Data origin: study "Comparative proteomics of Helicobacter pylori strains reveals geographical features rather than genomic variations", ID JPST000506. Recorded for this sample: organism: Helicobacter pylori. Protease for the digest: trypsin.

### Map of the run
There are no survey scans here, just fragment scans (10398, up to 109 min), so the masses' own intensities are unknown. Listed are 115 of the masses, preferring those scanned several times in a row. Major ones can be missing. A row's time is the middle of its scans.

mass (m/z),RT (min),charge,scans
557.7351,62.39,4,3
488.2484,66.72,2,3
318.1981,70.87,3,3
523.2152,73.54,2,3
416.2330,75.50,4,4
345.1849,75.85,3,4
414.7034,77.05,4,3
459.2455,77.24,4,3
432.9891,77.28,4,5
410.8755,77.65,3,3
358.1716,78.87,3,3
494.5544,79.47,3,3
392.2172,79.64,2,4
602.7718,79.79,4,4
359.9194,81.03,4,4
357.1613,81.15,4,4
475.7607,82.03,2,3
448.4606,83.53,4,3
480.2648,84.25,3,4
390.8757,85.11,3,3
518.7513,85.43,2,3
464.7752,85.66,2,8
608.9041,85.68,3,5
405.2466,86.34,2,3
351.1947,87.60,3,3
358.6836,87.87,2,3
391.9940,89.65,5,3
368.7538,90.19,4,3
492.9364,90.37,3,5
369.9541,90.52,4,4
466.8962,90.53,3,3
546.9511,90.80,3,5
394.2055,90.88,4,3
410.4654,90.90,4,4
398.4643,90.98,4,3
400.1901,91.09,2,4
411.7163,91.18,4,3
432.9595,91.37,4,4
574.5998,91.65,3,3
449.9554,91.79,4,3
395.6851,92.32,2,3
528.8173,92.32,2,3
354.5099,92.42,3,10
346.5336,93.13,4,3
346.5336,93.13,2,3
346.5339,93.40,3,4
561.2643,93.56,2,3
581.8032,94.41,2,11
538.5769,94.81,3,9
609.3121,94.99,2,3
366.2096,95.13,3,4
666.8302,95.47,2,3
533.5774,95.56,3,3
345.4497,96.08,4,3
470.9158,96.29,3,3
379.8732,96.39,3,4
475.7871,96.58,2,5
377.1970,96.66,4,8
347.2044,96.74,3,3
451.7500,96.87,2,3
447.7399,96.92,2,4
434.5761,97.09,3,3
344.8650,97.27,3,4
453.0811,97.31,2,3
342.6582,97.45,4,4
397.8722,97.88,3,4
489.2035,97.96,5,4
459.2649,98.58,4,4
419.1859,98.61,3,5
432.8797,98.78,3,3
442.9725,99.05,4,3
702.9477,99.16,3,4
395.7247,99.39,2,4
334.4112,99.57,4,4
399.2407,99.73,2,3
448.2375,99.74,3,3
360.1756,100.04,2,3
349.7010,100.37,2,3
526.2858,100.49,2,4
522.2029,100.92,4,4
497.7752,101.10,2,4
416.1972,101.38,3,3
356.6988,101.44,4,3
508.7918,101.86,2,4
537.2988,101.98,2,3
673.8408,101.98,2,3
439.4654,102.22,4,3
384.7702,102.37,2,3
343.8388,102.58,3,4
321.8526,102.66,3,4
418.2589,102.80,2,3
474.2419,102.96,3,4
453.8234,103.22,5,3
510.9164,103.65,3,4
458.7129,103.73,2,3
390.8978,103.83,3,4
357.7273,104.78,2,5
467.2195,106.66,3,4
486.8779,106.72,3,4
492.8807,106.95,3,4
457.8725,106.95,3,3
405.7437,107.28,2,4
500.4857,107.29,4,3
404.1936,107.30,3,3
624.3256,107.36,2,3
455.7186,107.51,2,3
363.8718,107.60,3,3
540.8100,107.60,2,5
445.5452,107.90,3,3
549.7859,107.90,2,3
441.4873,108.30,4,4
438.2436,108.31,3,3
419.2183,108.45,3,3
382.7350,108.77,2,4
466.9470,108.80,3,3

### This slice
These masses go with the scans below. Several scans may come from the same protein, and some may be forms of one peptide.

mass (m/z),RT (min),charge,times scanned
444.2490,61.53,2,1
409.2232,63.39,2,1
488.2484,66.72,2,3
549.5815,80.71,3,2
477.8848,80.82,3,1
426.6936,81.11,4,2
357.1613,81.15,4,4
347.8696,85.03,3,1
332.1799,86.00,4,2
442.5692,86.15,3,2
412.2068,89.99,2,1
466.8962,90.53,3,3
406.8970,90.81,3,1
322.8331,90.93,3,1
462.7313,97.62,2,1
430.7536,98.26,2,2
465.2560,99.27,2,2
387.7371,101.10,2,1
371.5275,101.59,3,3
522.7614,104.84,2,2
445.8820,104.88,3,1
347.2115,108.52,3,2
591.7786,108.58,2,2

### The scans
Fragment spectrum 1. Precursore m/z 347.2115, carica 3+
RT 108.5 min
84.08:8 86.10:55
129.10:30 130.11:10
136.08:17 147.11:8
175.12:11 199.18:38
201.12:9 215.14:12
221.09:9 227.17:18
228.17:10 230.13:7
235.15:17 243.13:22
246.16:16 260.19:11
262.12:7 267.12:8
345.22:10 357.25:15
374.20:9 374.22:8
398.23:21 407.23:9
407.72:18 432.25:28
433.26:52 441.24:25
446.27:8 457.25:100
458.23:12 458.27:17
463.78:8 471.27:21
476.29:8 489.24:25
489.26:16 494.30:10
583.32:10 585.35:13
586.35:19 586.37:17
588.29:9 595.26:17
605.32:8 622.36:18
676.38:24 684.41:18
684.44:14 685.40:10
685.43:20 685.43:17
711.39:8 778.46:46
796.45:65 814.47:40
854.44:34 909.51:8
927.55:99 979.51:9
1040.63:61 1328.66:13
Proposed sequence: ILEVKPNAR (0.99)
Explained peaks: [(84.08, "immonium K-NH3"), (86.10, "immonium L/I"), (175.12, "y1"), (199.18, "a2"), (227.17, "b2"), (246.16, "y2"), (398.23, "y7-H2O++"), (407.23, "y7++"), (433.26, "b8++"), (457.25, "y4"), (463.78, "y8++"), (585.35, "y5"), (684.41, "y6"), (685.40, "y6 isotope"), (796.45, "y7-NH3"), (909.51, "y8-NH3")]
Probable second peptide in the scan: VYGVQHPIK, charge 3, m/z 347.53; its peaks: y1 147.11, y2 260.19, y3 357.25, y4 494.30, y5 622.36, y7 778.46

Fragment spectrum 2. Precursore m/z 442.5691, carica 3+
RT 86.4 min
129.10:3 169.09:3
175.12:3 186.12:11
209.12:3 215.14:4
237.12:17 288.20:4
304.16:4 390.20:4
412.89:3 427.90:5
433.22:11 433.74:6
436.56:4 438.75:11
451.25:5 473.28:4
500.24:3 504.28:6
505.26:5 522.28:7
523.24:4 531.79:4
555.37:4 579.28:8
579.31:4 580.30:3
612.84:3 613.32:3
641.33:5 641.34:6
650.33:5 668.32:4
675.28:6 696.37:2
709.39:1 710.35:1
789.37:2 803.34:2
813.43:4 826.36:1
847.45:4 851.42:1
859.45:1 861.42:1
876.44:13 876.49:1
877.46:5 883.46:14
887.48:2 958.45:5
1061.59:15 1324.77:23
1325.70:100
Proposed sequence: TYK[Carbamidomethyl]PYTPSRR (0.80) / [Carbamidomethyl]-TYKPYTPSRR (0.10)
Explained peaks (best match): [(175.12, "y1"), (237.12, "a2"), (390.20, "y6++"), (433.22, "b3-NH3"), (436.56, "precursor-H2O+++"), (438.75, "y7++"), (522.28, "y8-H2O++"), (612.84, "y9++"), (710.35, "b5"), (859.45, "y7-NH3"), (876.49, "y7"), (1061.59, "y8"), (1325.70, "precursor")]

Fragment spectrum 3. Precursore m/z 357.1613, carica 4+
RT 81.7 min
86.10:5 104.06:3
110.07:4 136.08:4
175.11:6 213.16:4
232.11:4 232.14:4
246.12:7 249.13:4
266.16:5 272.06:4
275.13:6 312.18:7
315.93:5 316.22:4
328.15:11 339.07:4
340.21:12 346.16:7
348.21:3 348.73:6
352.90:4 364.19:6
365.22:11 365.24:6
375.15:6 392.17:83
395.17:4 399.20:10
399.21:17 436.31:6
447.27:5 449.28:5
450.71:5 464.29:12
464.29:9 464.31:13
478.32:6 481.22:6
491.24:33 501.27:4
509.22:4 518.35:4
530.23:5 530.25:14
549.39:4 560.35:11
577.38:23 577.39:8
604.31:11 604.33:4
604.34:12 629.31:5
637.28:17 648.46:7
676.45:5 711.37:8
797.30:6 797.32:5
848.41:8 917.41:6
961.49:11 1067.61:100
Proposed sequence: HHAYQC[Carbamidomethyl]VMSHR (0.99)
Explained peaks: [(104.06, "immonium M"), (110.07, "immonium H"), (175.11, "y1"), (275.13, "b2"), (312.18, "y2"), (328.15, "b3-H2O"), (346.16, "b3"), (352.90, "precursor-NH3++++"), (395.17, "y6++"), (399.21, "y3"), (450.71, "y7-NH3++"), (509.22, "b4"), (530.25, "y4"), (629.31, "y5"), (637.28, "b5"), (797.32, "b6"), (917.41, "y7")]

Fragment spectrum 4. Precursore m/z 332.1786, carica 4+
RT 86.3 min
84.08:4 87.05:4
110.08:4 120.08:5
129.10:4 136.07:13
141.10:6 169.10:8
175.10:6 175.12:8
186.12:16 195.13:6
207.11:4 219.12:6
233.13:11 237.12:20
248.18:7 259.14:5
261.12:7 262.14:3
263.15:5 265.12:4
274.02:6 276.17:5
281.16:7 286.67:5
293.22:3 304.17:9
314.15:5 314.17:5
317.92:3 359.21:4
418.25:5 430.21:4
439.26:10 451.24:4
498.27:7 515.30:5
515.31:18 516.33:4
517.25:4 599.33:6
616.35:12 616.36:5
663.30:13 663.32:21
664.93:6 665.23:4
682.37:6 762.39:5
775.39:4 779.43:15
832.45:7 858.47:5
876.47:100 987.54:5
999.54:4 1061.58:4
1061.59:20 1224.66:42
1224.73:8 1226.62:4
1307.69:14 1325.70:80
Proposed sequence: [Carbamidomethyl]-TYKPYTPSRR (0.75) / TYK[Carbamidomethyl]PYTPSRR (0.10)
Explained peaks (best match): [(84.08, "immonium K-NH3"), (136.07, "immonium Y"), (175.12, "y1"), (418.25, "y3"), (430.21, "y7-NH3++"), (498.27, "y4-NH3"), (515.31, "y4"), (599.33, "y5-NH3"), (616.35, "y5"), (762.39, "y6-NH3"), (779.43, "y6"), (858.47, "y7-H2O"), (876.47, "y7"), (987.54, "y8-NH3"), (1325.70, "precursor")]

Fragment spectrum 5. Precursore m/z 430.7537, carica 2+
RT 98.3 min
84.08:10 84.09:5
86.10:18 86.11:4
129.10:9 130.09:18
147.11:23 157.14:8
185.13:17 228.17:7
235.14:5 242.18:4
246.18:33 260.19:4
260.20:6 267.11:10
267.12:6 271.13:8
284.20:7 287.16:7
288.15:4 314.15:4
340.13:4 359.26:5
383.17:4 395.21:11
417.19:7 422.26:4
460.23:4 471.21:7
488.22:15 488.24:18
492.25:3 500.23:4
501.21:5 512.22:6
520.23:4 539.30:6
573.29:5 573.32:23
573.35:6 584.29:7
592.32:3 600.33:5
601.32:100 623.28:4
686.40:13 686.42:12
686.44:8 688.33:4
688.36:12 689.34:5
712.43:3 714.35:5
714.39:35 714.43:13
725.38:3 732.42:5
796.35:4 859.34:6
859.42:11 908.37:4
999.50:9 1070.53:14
Proposed sequence: MREAIIK (0.85)
Explained peaks: [(84.08, "immonium K-NH3"), (86.10, "immonium L/I"), (129.10, "y1-H2O"), (130.09, "y1-NH3"), (147.11, "y1"), (185.13, "internal AI"), (242.18, "y2-H2O"), (260.20, "y2"), (271.13, "b2-NH3"), (288.15, "b2"), (417.19, "b3"), (422.26, "precursor-NH3++"), (460.23, "a4"), (471.21, "b4-NH3"), (488.24, "b4"), (573.32, "a5"), (573.35, "y5"), (584.29, "b5-NH3"), (601.32, "b5"), (686.40, "a6"), (712.43, "y6-NH3"), (714.39, "b6")]

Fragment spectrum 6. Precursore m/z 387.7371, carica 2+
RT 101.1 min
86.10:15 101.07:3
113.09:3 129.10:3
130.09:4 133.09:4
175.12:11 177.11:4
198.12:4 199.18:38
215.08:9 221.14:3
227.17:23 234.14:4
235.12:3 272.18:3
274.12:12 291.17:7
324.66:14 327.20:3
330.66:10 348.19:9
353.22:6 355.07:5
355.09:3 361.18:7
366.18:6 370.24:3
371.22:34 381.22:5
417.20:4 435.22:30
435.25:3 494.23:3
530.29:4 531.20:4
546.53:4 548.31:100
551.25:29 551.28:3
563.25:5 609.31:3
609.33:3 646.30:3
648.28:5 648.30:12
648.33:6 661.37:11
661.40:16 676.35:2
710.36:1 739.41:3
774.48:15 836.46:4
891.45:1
Proposed sequence: IIISGGSK (0.99)
Explained peaks: [(86.10, "immonium L/I"), (129.10, "y1-H2O"), (130.09, "y1-NH3"), (199.18, "a2"), (227.17, "b2"), (234.14, "y2"), (291.17, "y3"), (348.19, "y4"), (371.22, "internal IISG"), (417.20, "y5-H2O"), (435.22, "y5"), (530.29, "y6-H2O"), (548.31, "y6"), (661.40, "y7"), (774.48, "precursor")]

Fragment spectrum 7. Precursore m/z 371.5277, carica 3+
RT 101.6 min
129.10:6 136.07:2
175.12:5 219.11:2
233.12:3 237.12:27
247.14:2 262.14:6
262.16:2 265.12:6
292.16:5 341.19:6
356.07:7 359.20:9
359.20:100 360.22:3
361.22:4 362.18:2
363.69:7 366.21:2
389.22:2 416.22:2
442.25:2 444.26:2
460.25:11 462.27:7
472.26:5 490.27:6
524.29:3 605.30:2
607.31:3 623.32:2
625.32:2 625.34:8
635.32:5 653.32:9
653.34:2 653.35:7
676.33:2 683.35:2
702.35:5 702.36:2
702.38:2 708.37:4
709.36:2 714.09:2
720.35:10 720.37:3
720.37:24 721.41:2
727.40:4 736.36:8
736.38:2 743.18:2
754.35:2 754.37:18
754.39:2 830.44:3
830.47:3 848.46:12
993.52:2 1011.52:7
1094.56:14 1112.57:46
Proposed sequence: TYKPYTPSR (0.99)
Explained peaks: [(136.07, "immonium Y"), (175.12, "y1"), (237.12, "a2"), (262.14, "y2"), (265.12, "b2"), (292.16, "internal YK"), (341.19, "y3-H2O"), (359.20, "y3"), (389.22, "internal YKP"), (416.22, "y7-NH3++"), (442.25, "y4-H2O"), (460.25, "y4"), (462.27, "a4"), (472.26, "b4-H2O"), (490.27, "b4"), (605.30, "y5-H2O"), (623.32, "y5"), (625.34, "a5"), (635.32, "b5-H2O"), (653.32, "b5"), (702.36, "y6-H2O"), (720.37, "y6"), (736.36, "b6-H2O"), (754.37, "b6"), (830.44, "y7-H2O"), (848.46, "y7"), (993.52, "y8-H2O"), (1011.52, "y8"), (1112.57, "precursor")]

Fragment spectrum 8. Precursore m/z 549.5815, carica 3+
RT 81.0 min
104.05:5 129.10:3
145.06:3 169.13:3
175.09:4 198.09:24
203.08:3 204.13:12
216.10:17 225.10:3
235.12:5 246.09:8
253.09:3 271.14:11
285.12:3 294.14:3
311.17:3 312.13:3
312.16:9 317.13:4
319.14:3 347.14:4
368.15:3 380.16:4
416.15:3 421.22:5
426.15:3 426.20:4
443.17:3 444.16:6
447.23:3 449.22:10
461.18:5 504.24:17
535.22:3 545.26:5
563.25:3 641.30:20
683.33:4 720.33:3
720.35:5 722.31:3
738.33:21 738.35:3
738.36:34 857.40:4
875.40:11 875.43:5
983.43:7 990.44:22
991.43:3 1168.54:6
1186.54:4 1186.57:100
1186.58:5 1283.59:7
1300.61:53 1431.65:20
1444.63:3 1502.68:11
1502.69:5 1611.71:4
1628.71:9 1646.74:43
Proposed sequence: GSAMNPVDHPHGGGEGK (0.99)
Explained peaks: [(104.05, "immonium M"), (129.10, "y1-H2O"), (145.06, "b2"), (175.09, "internal AM-CO"), (198.09, "b3-H2O"), (203.08, "internal AM"), (204.13, "y2"), (216.10, "b3"), (225.10, "internal DH-CO"), (235.12, "internal HP"), (246.09, "internal MN"), (253.09, "internal DH"), (311.17, "internal NPV"), (312.16, "internal PVD"), (317.13, "internal AMN"), (319.14, "a4"), (347.14, "b4"), (426.20, "internal NPVD"), (443.17, "b5-H2O"), (444.16, "b5-NH3"), (447.23, "y5"), (449.22, "internal PVDH"), (461.18, "b5"), (504.24, "y6"), (535.22, "internal PHGGGE"), (545.26, "y11++"), (563.25, "b11-H2O++"), (641.30, "y7"), (683.33, "internal PVDHPH"), (720.35, "y8-H2O"), (722.31, "b15++"), (738.35, "y8"), (857.40, "y9-H2O"), (875.40, "y9"), (990.44, "y10"), (1168.54, "y12-H2O"), (1186.57, "y12"), (1283.59, "y13-NH3"), (1300.61, "y13"), (1431.65, "y14"), (1502.68, "y15"), (1646.74, "precursor")]

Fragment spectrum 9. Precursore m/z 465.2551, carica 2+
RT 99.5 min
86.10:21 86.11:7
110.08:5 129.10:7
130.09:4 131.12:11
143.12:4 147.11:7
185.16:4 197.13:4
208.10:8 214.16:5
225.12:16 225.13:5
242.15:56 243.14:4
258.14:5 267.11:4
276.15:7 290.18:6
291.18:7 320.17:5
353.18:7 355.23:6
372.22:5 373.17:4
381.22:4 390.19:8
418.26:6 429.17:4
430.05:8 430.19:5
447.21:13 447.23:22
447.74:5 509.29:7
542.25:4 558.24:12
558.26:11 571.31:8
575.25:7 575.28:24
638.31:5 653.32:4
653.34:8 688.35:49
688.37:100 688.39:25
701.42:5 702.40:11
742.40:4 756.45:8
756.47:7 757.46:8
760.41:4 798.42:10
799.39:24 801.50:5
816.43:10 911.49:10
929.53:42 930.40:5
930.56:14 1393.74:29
Proposed sequence: LQLQGNEK (0.99)
Explained peaks: [(86.10, "immonium L/I"), (129.10, "y1-H2O"), (147.11, "y1"), (214.16, "a2"), (225.12, "b2-NH3"), (242.15, "b2"), (258.14, "y2-H2O"), (276.15, "y2"), (355.23, "b3"), (373.17, "y3-NH3"), (390.19, "y3"), (429.17, "internal QGNE"), (430.19, "y4-NH3"), (447.23, "y4"), (558.24, "y5-NH3"), (575.28, "y5"), (688.37, "y6"), (798.42, "y7-H2O"), (799.39, "y7-NH3"), (816.43, "y7")]

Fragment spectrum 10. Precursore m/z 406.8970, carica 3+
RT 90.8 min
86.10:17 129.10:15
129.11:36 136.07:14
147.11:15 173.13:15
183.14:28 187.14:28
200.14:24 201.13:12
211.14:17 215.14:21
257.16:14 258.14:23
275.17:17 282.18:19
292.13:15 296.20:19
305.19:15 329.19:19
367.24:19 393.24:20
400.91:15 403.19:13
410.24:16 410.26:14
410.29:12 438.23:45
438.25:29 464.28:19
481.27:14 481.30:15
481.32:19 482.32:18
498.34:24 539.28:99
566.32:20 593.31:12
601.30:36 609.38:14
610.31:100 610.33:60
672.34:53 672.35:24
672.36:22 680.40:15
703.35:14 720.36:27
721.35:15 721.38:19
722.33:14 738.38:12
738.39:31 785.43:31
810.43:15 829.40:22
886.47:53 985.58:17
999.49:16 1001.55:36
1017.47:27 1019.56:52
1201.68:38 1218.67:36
Proposed sequence: AKPLAQATYQK (0.99)
Explained peaks: [(136.07, "immonium Y"), (147.11, "y1"), (200.14, "b2"), (257.16, "y2-H2O"), (258.14, "y2-NH3"), (275.17, "y2"), (282.18, "internal PLA"), (305.19, "b6++"), (393.24, "b4-NH3"), (400.91, "precursor-H2O+++"), (410.24, "internal PLAQ"), (410.26, "b4"), (438.23, "y3"), (464.28, "b5-NH3"), (481.27, "internal PLAQA"), (481.30, "b5"), (539.28, "y4"), (593.31, "y5-NH3"), (609.38, "b6"), (610.33, "y5"), (680.40, "b7"), (720.36, "y6-H2O"), (721.35, "y6-NH3"), (721.38, "y6-H2O isotope"), (738.38, "y6"), (1001.55, "y9-H2O"), (1019.56, "y9"), (1218.67, "precursor")]

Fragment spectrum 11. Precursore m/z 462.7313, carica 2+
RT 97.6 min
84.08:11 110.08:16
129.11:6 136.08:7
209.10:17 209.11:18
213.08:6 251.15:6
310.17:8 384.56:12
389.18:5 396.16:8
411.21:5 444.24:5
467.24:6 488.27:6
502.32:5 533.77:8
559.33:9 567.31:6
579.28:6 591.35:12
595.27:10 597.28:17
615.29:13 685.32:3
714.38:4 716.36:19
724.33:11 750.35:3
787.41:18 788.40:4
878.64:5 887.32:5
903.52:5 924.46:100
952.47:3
Proposed sequence: HAFSATYK (0.90)
Explained peaks: [(209.11, "b2"), (310.17, "y2"), (411.21, "y3"), (597.28, "b6-H2O"), (615.29, "b6"), (716.36, "y6"), (787.41, "y7"), (924.46, "precursor")]

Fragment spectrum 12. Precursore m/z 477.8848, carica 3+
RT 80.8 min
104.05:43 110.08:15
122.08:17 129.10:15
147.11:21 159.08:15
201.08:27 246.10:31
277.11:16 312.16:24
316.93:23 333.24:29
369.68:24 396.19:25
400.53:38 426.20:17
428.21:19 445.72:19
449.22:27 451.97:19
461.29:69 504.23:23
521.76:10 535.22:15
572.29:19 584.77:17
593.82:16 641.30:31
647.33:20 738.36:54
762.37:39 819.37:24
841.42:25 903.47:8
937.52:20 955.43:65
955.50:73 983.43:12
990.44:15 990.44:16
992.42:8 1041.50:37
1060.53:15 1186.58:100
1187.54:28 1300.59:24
Relative to scan 8, this peptide measures about 215.09 Da lighter. The peaks in common include that scan's y6, y7, y8, y10, y12 and y13. Moved by the same mass: that scan's b5 to 246.10 (b2 here).
Proposed sequence: MNPVDHPHGGGEGK (0.99)
Explained peaks: [(104.05, "immonium M"), (129.10, "y1-H2O"), (147.11, "y1"), (246.10, "b2"), (312.16, "y7-H2O++"), (369.68, "y8++"), (396.19, "b7++"), (426.20, "internal NPVD"), (449.22, "internal PVDH"), (504.23, "y6"), (535.22, "internal PHGGGE"), (584.77, "y12-H2O++"), (641.30, "y7"), (738.36, "y8"), (990.44, "y10"), (1186.58, "y12"), (1300.59, "y13")]

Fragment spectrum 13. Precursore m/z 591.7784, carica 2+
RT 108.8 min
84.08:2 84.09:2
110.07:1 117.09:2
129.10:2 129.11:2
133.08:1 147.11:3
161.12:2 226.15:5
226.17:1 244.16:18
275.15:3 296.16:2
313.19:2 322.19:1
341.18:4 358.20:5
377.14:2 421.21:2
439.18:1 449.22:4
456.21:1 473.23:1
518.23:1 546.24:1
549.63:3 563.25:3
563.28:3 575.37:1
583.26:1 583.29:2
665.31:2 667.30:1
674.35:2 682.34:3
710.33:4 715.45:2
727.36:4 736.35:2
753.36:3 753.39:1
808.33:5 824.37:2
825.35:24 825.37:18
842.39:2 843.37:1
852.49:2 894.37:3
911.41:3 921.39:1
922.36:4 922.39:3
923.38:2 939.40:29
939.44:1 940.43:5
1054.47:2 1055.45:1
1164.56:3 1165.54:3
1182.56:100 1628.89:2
Proposed sequence: RYENFDNPK (0.99)
Explained peaks: [(84.08, "immonium K-NH3"), (129.10, "y1-H2O"), (147.11, "y1"), (226.15, "y2-H2O"), (244.16, "y2"), (341.18, "y3-NH3"), (358.20, "y3"), (377.14, "internal NFD"), (421.21, "a3"), (449.22, "b3"), (456.21, "y4-NH3"), (473.23, "y4"), (546.24, "b4-NH3"), (563.25, "b4"), (583.26, "precursor-NH3++"), (710.33, "b5"), (808.33, "b6-NH3"), (825.35, "b6"), (911.41, "a7"), (921.39, "b7-H2O"), (922.36, "b7-NH3"), (923.38, "b7-NH3 isotope"), (939.40, "b7"), (1182.56, "precursor")]

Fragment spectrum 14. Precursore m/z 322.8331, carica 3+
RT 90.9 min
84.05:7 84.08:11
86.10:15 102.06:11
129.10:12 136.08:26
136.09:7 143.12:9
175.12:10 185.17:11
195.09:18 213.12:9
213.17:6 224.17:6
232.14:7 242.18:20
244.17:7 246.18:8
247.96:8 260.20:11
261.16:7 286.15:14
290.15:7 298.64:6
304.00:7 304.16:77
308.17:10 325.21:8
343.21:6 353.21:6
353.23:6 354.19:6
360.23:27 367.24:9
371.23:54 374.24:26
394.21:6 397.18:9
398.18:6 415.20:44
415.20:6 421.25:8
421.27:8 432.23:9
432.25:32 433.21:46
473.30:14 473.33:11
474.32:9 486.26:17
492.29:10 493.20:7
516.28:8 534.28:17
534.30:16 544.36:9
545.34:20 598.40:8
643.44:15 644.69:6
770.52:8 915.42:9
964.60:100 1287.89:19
Proposed sequence: KLEYEER (0.99)
Explained peaks: [(136.08, "immonium Y"), (175.12, "y1"), (224.17, "b2-H2O"), (242.18, "b2"), (286.15, "y2-H2O"), (298.64, "y4++"), (304.16, "y2"), (353.23, "b3-H2O"), (354.19, "b3-NH3"), (371.23, "b3"), (415.20, "y3-H2O"), (433.21, "y3"), (516.28, "b4-H2O"), (534.28, "b4")]
Probable second peptide in the scan: GHIIAIGRK, charge 3, m/z 322.21; its peaks: b2 195.09, b3 308.17, y3 360.23, b5 492.29, y5 544.36, y7 770.52

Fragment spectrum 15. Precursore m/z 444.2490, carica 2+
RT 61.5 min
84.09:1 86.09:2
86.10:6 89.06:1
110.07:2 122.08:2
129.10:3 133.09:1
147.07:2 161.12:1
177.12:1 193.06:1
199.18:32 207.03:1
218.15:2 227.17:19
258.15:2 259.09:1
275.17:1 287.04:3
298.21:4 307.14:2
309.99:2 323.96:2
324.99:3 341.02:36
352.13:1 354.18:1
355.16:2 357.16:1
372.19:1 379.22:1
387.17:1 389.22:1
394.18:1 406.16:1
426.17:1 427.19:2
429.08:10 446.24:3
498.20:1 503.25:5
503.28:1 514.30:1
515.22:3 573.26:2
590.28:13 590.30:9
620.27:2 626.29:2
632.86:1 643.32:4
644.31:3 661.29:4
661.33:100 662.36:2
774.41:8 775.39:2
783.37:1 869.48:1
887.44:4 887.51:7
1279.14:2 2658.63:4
Proposed sequence: IIASGGNQK (0.99)
Explained peaks: [(86.09, "immonium L/I"), (129.10, "y1-H2O"), (199.18, "a2"), (227.17, "b2"), (258.15, "y2-NH3"), (275.17, "y2"), (298.21, "b3"), (372.19, "y3-NH3"), (389.22, "y3"), (446.24, "y4"), (503.25, "y5"), (573.26, "y6-NH3"), (590.28, "y6"), (643.32, "y7-H2O"), (644.31, "y7-NH3"), (661.33, "y7"), (774.41, "y8")]

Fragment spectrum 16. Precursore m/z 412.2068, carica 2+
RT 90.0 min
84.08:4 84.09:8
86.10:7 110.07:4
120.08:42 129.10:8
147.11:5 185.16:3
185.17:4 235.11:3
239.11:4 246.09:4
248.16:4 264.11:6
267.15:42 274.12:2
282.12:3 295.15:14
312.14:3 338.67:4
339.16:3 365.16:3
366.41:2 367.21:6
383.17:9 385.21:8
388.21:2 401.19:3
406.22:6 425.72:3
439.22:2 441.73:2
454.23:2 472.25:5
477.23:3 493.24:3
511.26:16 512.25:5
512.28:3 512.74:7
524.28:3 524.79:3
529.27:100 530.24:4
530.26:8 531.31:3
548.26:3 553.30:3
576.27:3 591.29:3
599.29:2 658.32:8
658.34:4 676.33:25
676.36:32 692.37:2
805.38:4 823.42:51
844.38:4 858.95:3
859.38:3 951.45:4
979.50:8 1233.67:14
Proposed sequence: FFGSHTK (0.99)
Explained peaks: [(84.08, "immonium K-NH3"), (110.07, "immonium H"), (120.08, "immonium F"), (129.10, "y1-H2O"), (147.11, "y1"), (239.11, "internal HT"), (248.16, "y2"), (264.11, "internal GSH-H2O"), (267.15, "a2"), (282.12, "internal GSH"), (295.15, "b2"), (338.67, "y6++"), (339.16, "b6++"), (367.21, "y3-H2O"), (383.17, "internal GSHT"), (385.21, "y3"), (454.23, "y4-H2O"), (472.25, "y4"), (511.26, "y5-H2O"), (512.25, "y5-NH3"), (529.27, "y5"), (548.26, "a5"), (576.27, "b5"), (658.32, "y6-H2O"), (676.33, "y6"), (823.42, "precursor")]

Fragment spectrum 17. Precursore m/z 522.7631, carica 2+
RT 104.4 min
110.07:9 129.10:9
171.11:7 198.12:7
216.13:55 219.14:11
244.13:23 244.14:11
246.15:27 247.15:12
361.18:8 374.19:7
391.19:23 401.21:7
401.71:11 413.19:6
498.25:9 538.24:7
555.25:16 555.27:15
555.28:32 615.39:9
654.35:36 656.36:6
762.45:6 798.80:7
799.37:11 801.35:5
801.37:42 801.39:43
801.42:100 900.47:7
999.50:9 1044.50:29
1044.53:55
Proposed sequence: [Carbamidomethyl]-SVFVGHDAR (0.75)
Explained peaks: [(216.13, "a2"), (244.13, "b2"), (246.15, "y2"), (247.15, "internal VF"), (361.18, "y3"), (391.19, "b3"), (401.21, "y7++"), (498.25, "y4"), (538.24, "y5-NH3"), (555.27, "y5"), (654.35, "y6"), (799.37, "b7"), (801.39, "y7"), (900.47, "y8"), (1044.53, "precursor")]

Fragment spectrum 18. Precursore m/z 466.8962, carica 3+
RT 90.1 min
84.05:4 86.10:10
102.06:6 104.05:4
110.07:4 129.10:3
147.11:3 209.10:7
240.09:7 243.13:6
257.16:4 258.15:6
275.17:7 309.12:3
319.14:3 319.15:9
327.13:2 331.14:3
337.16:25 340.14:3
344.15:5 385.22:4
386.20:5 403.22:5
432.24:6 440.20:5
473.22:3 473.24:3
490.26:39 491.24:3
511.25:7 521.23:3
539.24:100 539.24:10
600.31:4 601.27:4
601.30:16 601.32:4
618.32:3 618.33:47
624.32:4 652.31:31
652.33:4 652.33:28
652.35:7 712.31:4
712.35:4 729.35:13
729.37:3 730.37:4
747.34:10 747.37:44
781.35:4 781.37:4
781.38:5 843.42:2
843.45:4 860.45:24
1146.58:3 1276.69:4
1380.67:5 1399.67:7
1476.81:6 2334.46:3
Proposed sequence: HAQMALEQSQQK (0.99)
Explained peaks: [(86.10, "immonium L/I"), (102.06, "immonium E"), (104.05, "immonium M"), (110.07, "immonium H"), (129.10, "y1-H2O"), (147.11, "y1"), (209.10, "b2"), (243.13, "internal LE"), (257.16, "y2-H2O"), (258.15, "y2-NH3"), (275.17, "y2"), (319.15, "b3-H2O"), (331.14, "internal AQM"), (337.16, "b3"), (344.15, "internal QSQ"), (385.22, "y3-H2O"), (386.20, "y3-NH3"), (403.22, "y3"), (473.24, "y4-NH3"), (490.26, "y4"), (511.25, "a5"), (521.23, "b5-H2O"), (539.24, "b5"), (600.31, "y5-H2O"), (601.30, "y5-NH3"), (618.32, "y5"), (652.33, "b6"), (729.35, "y6-H2O"), (747.37, "y6"), (781.37, "b7"), (843.42, "y7-NH3"), (860.45, "y7")]

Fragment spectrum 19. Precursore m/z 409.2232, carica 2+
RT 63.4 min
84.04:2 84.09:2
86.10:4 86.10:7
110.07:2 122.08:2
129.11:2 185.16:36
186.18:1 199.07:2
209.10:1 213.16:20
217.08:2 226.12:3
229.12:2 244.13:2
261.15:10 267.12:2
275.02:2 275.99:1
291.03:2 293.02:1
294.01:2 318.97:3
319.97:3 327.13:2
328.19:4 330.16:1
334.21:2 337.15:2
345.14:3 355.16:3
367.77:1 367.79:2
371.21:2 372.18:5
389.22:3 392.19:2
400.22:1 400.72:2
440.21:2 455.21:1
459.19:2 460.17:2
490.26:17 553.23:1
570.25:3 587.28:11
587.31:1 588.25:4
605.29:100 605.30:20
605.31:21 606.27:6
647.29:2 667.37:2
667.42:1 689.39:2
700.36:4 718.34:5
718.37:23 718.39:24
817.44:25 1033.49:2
Proposed sequence: VLDTQNK (0.99)
Explained peaks: [(84.04, "immonium Q-NH3"), (86.10, "immonium L/I"), (185.16, "a2"), (199.07, "internal DT-H2O"), (213.16, "b2"), (217.08, "internal DT"), (229.12, "internal LD"), (244.13, "y2-NH3"), (261.15, "y2"), (327.13, "internal DTQ-H2O"), (328.19, "b3"), (330.16, "internal LDT"), (345.14, "internal DTQ"), (372.18, "y3-NH3"), (389.22, "y3"), (400.22, "precursor-H2O++"), (400.72, "precursor-NH3++"), (490.26, "y4"), (587.28, "y5-H2O"), (588.25, "y5-NH3"), (605.29, "y5"), (700.36, "y6-H2O"), (718.37, "y6"), (817.44, "precursor")]

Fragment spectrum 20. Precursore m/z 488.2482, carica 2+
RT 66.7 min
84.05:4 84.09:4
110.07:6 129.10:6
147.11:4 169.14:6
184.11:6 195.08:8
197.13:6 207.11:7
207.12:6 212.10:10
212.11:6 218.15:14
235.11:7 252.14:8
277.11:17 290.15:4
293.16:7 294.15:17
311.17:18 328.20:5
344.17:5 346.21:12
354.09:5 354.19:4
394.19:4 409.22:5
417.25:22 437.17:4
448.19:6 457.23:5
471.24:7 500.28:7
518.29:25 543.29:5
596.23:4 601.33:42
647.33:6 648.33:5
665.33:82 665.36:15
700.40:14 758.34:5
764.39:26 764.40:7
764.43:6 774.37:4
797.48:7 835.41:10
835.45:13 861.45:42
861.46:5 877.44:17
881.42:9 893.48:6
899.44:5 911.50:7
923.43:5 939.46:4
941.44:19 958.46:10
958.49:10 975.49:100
Proposed sequence: NPVM[Oxidation]TAQAK (0.99)
Explained peaks: [(129.10, "y1-H2O"), (147.11, "y1"), (184.11, "a2"), (195.08, "b2-NH3"), (212.10, "b2"), (218.15, "y2"), (293.16, "b3-H2O"), (294.15, "b3-NH3"), (311.17, "b3"), (328.20, "y3-H2O"), (344.17, "internal PVM[Oxidation]"), (346.21, "y3"), (417.25, "y4"), (500.28, "y5-H2O"), (518.29, "y5"), (601.33, "y6-CH4SO"), (647.33, "y6-H2O"), (665.33, "y6"), (700.40, "y7-CH4SO"), (758.34, "b7"), (764.40, "y7"), (861.45, "y8"), (975.49, "precursor")]

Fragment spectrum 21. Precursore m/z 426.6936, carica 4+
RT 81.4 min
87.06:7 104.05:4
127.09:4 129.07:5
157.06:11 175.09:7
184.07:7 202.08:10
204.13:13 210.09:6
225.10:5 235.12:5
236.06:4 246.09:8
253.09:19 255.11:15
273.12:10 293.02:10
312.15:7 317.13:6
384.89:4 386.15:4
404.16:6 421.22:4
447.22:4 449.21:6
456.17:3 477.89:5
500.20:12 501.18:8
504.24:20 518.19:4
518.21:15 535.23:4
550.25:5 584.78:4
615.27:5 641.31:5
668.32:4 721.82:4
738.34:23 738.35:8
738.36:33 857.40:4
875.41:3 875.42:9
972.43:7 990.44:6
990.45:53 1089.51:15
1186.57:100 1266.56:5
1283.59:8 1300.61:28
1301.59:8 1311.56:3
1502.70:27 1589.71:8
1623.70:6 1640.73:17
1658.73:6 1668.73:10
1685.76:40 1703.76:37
Relative to scan 8, this peptide measures about 57.02 Da heavier. The peaks in common include scan 8's y6, y7, y8, y9, y10, y12, y13 and y15. Shifted by that mass: that scan's b2 to 202.08, b3 to 273.12, b4 to 404.16, b5 to 518.21.
Proposed sequence: [Carbamidomethyl]-GSAMNPVDHPHGGGEGK (0.75)
Explained peaks: [(87.06, "a1"), (104.05, "immonium M"), (184.07, "b2-H2O"), (202.08, "b2"), (204.13, "y2"), (225.10, "internal DH-CO"), (235.12, "internal HP"), (246.09, "internal MN"), (253.09, "internal DH"), (255.11, "b3-H2O"), (273.12, "b3"), (312.15, "y7-H2O++"), (317.13, "internal AMN"), (386.15, "b4-H2O"), (404.16, "b4"), (447.22, "y5"), (449.21, "internal PVDH"), (477.89, "y14+++"), (500.20, "b5-H2O"), (501.18, "b5-NH3"), (504.24, "y6"), (518.21, "b5"), (535.23, "internal PHGGGE"), (584.78, "y12-H2O++"), (615.27, "b6"), (641.31, "y7"), (738.35, "y8"), (857.40, "y9-H2O"), (875.41, "y9"), (972.43, "y10-H2O"), (990.44, "y10"), (1089.51, "y11"), (1186.57, "y12"), (1283.59, "y13-NH3"), (1300.61, "y13"), (1502.70, "y15"), (1589.71, "y16"), (1703.76, "precursor")]

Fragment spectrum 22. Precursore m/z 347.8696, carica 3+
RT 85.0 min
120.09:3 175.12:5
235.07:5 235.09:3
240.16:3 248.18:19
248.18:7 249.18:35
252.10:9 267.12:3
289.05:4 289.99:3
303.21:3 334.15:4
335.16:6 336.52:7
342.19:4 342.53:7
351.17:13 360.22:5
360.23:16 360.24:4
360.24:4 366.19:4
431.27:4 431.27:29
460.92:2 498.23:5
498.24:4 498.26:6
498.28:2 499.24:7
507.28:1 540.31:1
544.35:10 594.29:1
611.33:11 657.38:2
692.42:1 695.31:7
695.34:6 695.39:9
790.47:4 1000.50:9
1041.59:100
Proposed sequence: NHVFLAGKR (0.99)
Explained peaks: [(175.12, "y1"), (252.10, "b2"), (303.21, "y2"), (334.15, "b3-NH3"), (342.19, "precursor-NH3+++"), (351.17, "b3"), (360.23, "internal VFL"), (360.24, "y3"), (431.27, "internal VFLA"), (431.27, "y4"), (498.24, "b4"), (544.35, "y5"), (594.29, "b5-NH3"), (611.33, "b5"), (790.47, "y7"), (1041.59, "precursor")]

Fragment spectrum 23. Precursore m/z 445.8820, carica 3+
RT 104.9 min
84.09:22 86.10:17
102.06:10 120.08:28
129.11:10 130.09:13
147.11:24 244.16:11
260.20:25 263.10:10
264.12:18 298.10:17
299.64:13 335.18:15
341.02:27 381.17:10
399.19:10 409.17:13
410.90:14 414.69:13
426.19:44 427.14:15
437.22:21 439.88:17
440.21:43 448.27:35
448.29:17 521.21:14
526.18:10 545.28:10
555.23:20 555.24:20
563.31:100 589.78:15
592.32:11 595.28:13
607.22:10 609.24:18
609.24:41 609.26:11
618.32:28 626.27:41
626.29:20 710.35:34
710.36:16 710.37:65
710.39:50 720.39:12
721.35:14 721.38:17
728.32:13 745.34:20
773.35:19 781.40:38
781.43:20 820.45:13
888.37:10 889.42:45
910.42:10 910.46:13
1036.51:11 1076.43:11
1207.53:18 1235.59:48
Proposed sequence: KC[Carbamidomethyl]HEAFDSTLK (0.99)
Explained peaks: [(102.06, "immonium E"), (120.08, "immonium F"), (130.09, "y1-NH3"), (147.11, "y1"), (260.20, "y2"), (263.10, "internal FD"), (298.10, "internal C[Carbamidomethyl]H"), (409.17, "b3-NH3"), (426.19, "b3"), (427.14, "internal C[Carbamidomethyl]HE"), (439.88, "precursor-H2O+++"), (440.21, "precursor-NH3+++"), (448.27, "y4"), (545.28, "y5-H2O"), (555.23, "b4"), (563.31, "y5"), (595.28, "b10++"), (609.24, "b5-NH3"), (626.27, "b5"), (710.37, "y6"), (745.34, "a6"), (773.35, "b6"), (781.40, "y7"), (888.37, "b7"), (910.46, "y8"), (1076.43, "b9"), (1207.53, "y10")]

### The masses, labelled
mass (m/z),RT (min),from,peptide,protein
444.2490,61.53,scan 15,IIASGGNQK,fbp
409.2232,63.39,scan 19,VLDTQNK,Nickel-dependent hydrogenase large subunit (A0A7K1P1Y1)
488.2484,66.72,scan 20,NPVM[Oxidation]TAQAK,a variant or close relative of HP_1227
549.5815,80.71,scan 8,GSAMNPVDHPHGGGEGK,rplB
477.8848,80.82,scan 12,MNPVDHPHGGGEGK,rplB
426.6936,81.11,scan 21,[Carbamidomethyl]-GSAMNPVDHPHGGGEGK (uncertain),"rplB, if the peptide is right"
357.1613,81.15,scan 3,HHAYQC[Carbamidomethyl]VMSHR,eno
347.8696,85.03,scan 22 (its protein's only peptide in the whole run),NHVFLAGKR,dapF (rests on one peptide)
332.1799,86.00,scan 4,[Carbamidomethyl]-TYKPYTPSRR (site uncertain),rplB
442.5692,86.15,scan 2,TYK[Carbamidomethyl]PYTPSRR (site uncertain),rplB
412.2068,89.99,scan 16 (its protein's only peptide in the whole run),FFGSHTK,DNA (cytosine-5-)-methyltransferase (A0A1A9HDX7) (rests on one peptide)
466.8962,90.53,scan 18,HAQMALEQSQQK,Uncharacterized protein (A0AB73RHY1)
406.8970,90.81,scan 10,AKPLAQATYQK,trpS
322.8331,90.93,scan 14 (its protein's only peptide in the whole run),KLEYEER,Uncharacterized protein (A0A2T6WA95) (rests on one peptide)
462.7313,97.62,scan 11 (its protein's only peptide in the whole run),HAFSATYK,mltG (rests on one peptide)
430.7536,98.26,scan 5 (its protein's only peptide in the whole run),MREAIIK,scoB (rests on one peptide)
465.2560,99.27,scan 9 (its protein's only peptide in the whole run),LQLQGNEK,ribH (rests on one peptide)
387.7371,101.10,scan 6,IIISGGSK,cagE
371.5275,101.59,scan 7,TYKPYTPSR,rplB
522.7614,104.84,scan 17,[Carbamidomethyl]-SVFVGHDAR (uncertain),"Phosphomannomutase/phosphoglucomutase (A0AAE7TRK4), if the peptide is right"
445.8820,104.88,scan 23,KC[Carbamidomethyl]HEAFDSTLK,Uncharacterized protein (A0AB73RHY1)
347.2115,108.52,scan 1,ILEVKPNAR,mannose-1-phosphate guanylyltransferase (A0ABD7CB59)
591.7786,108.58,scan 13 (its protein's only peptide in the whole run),RYENFDNPK,thrC (rests on one peptide)

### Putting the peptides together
- Scans 2, 4, 7, 8 and 12: 4 peptides of Large ribosomal subunit protein uL2 (rplB, P56030). These scans cover residues 5-14 and 223-239 of its 276 residues. Scan 21 may belong here too.
- Scans 18 and 23: 2 peptides of Uncharacterized protein (BB451_07190, A0AB73RHY1). These scans cover residues 63-73 and 87-98 of its 100 residues.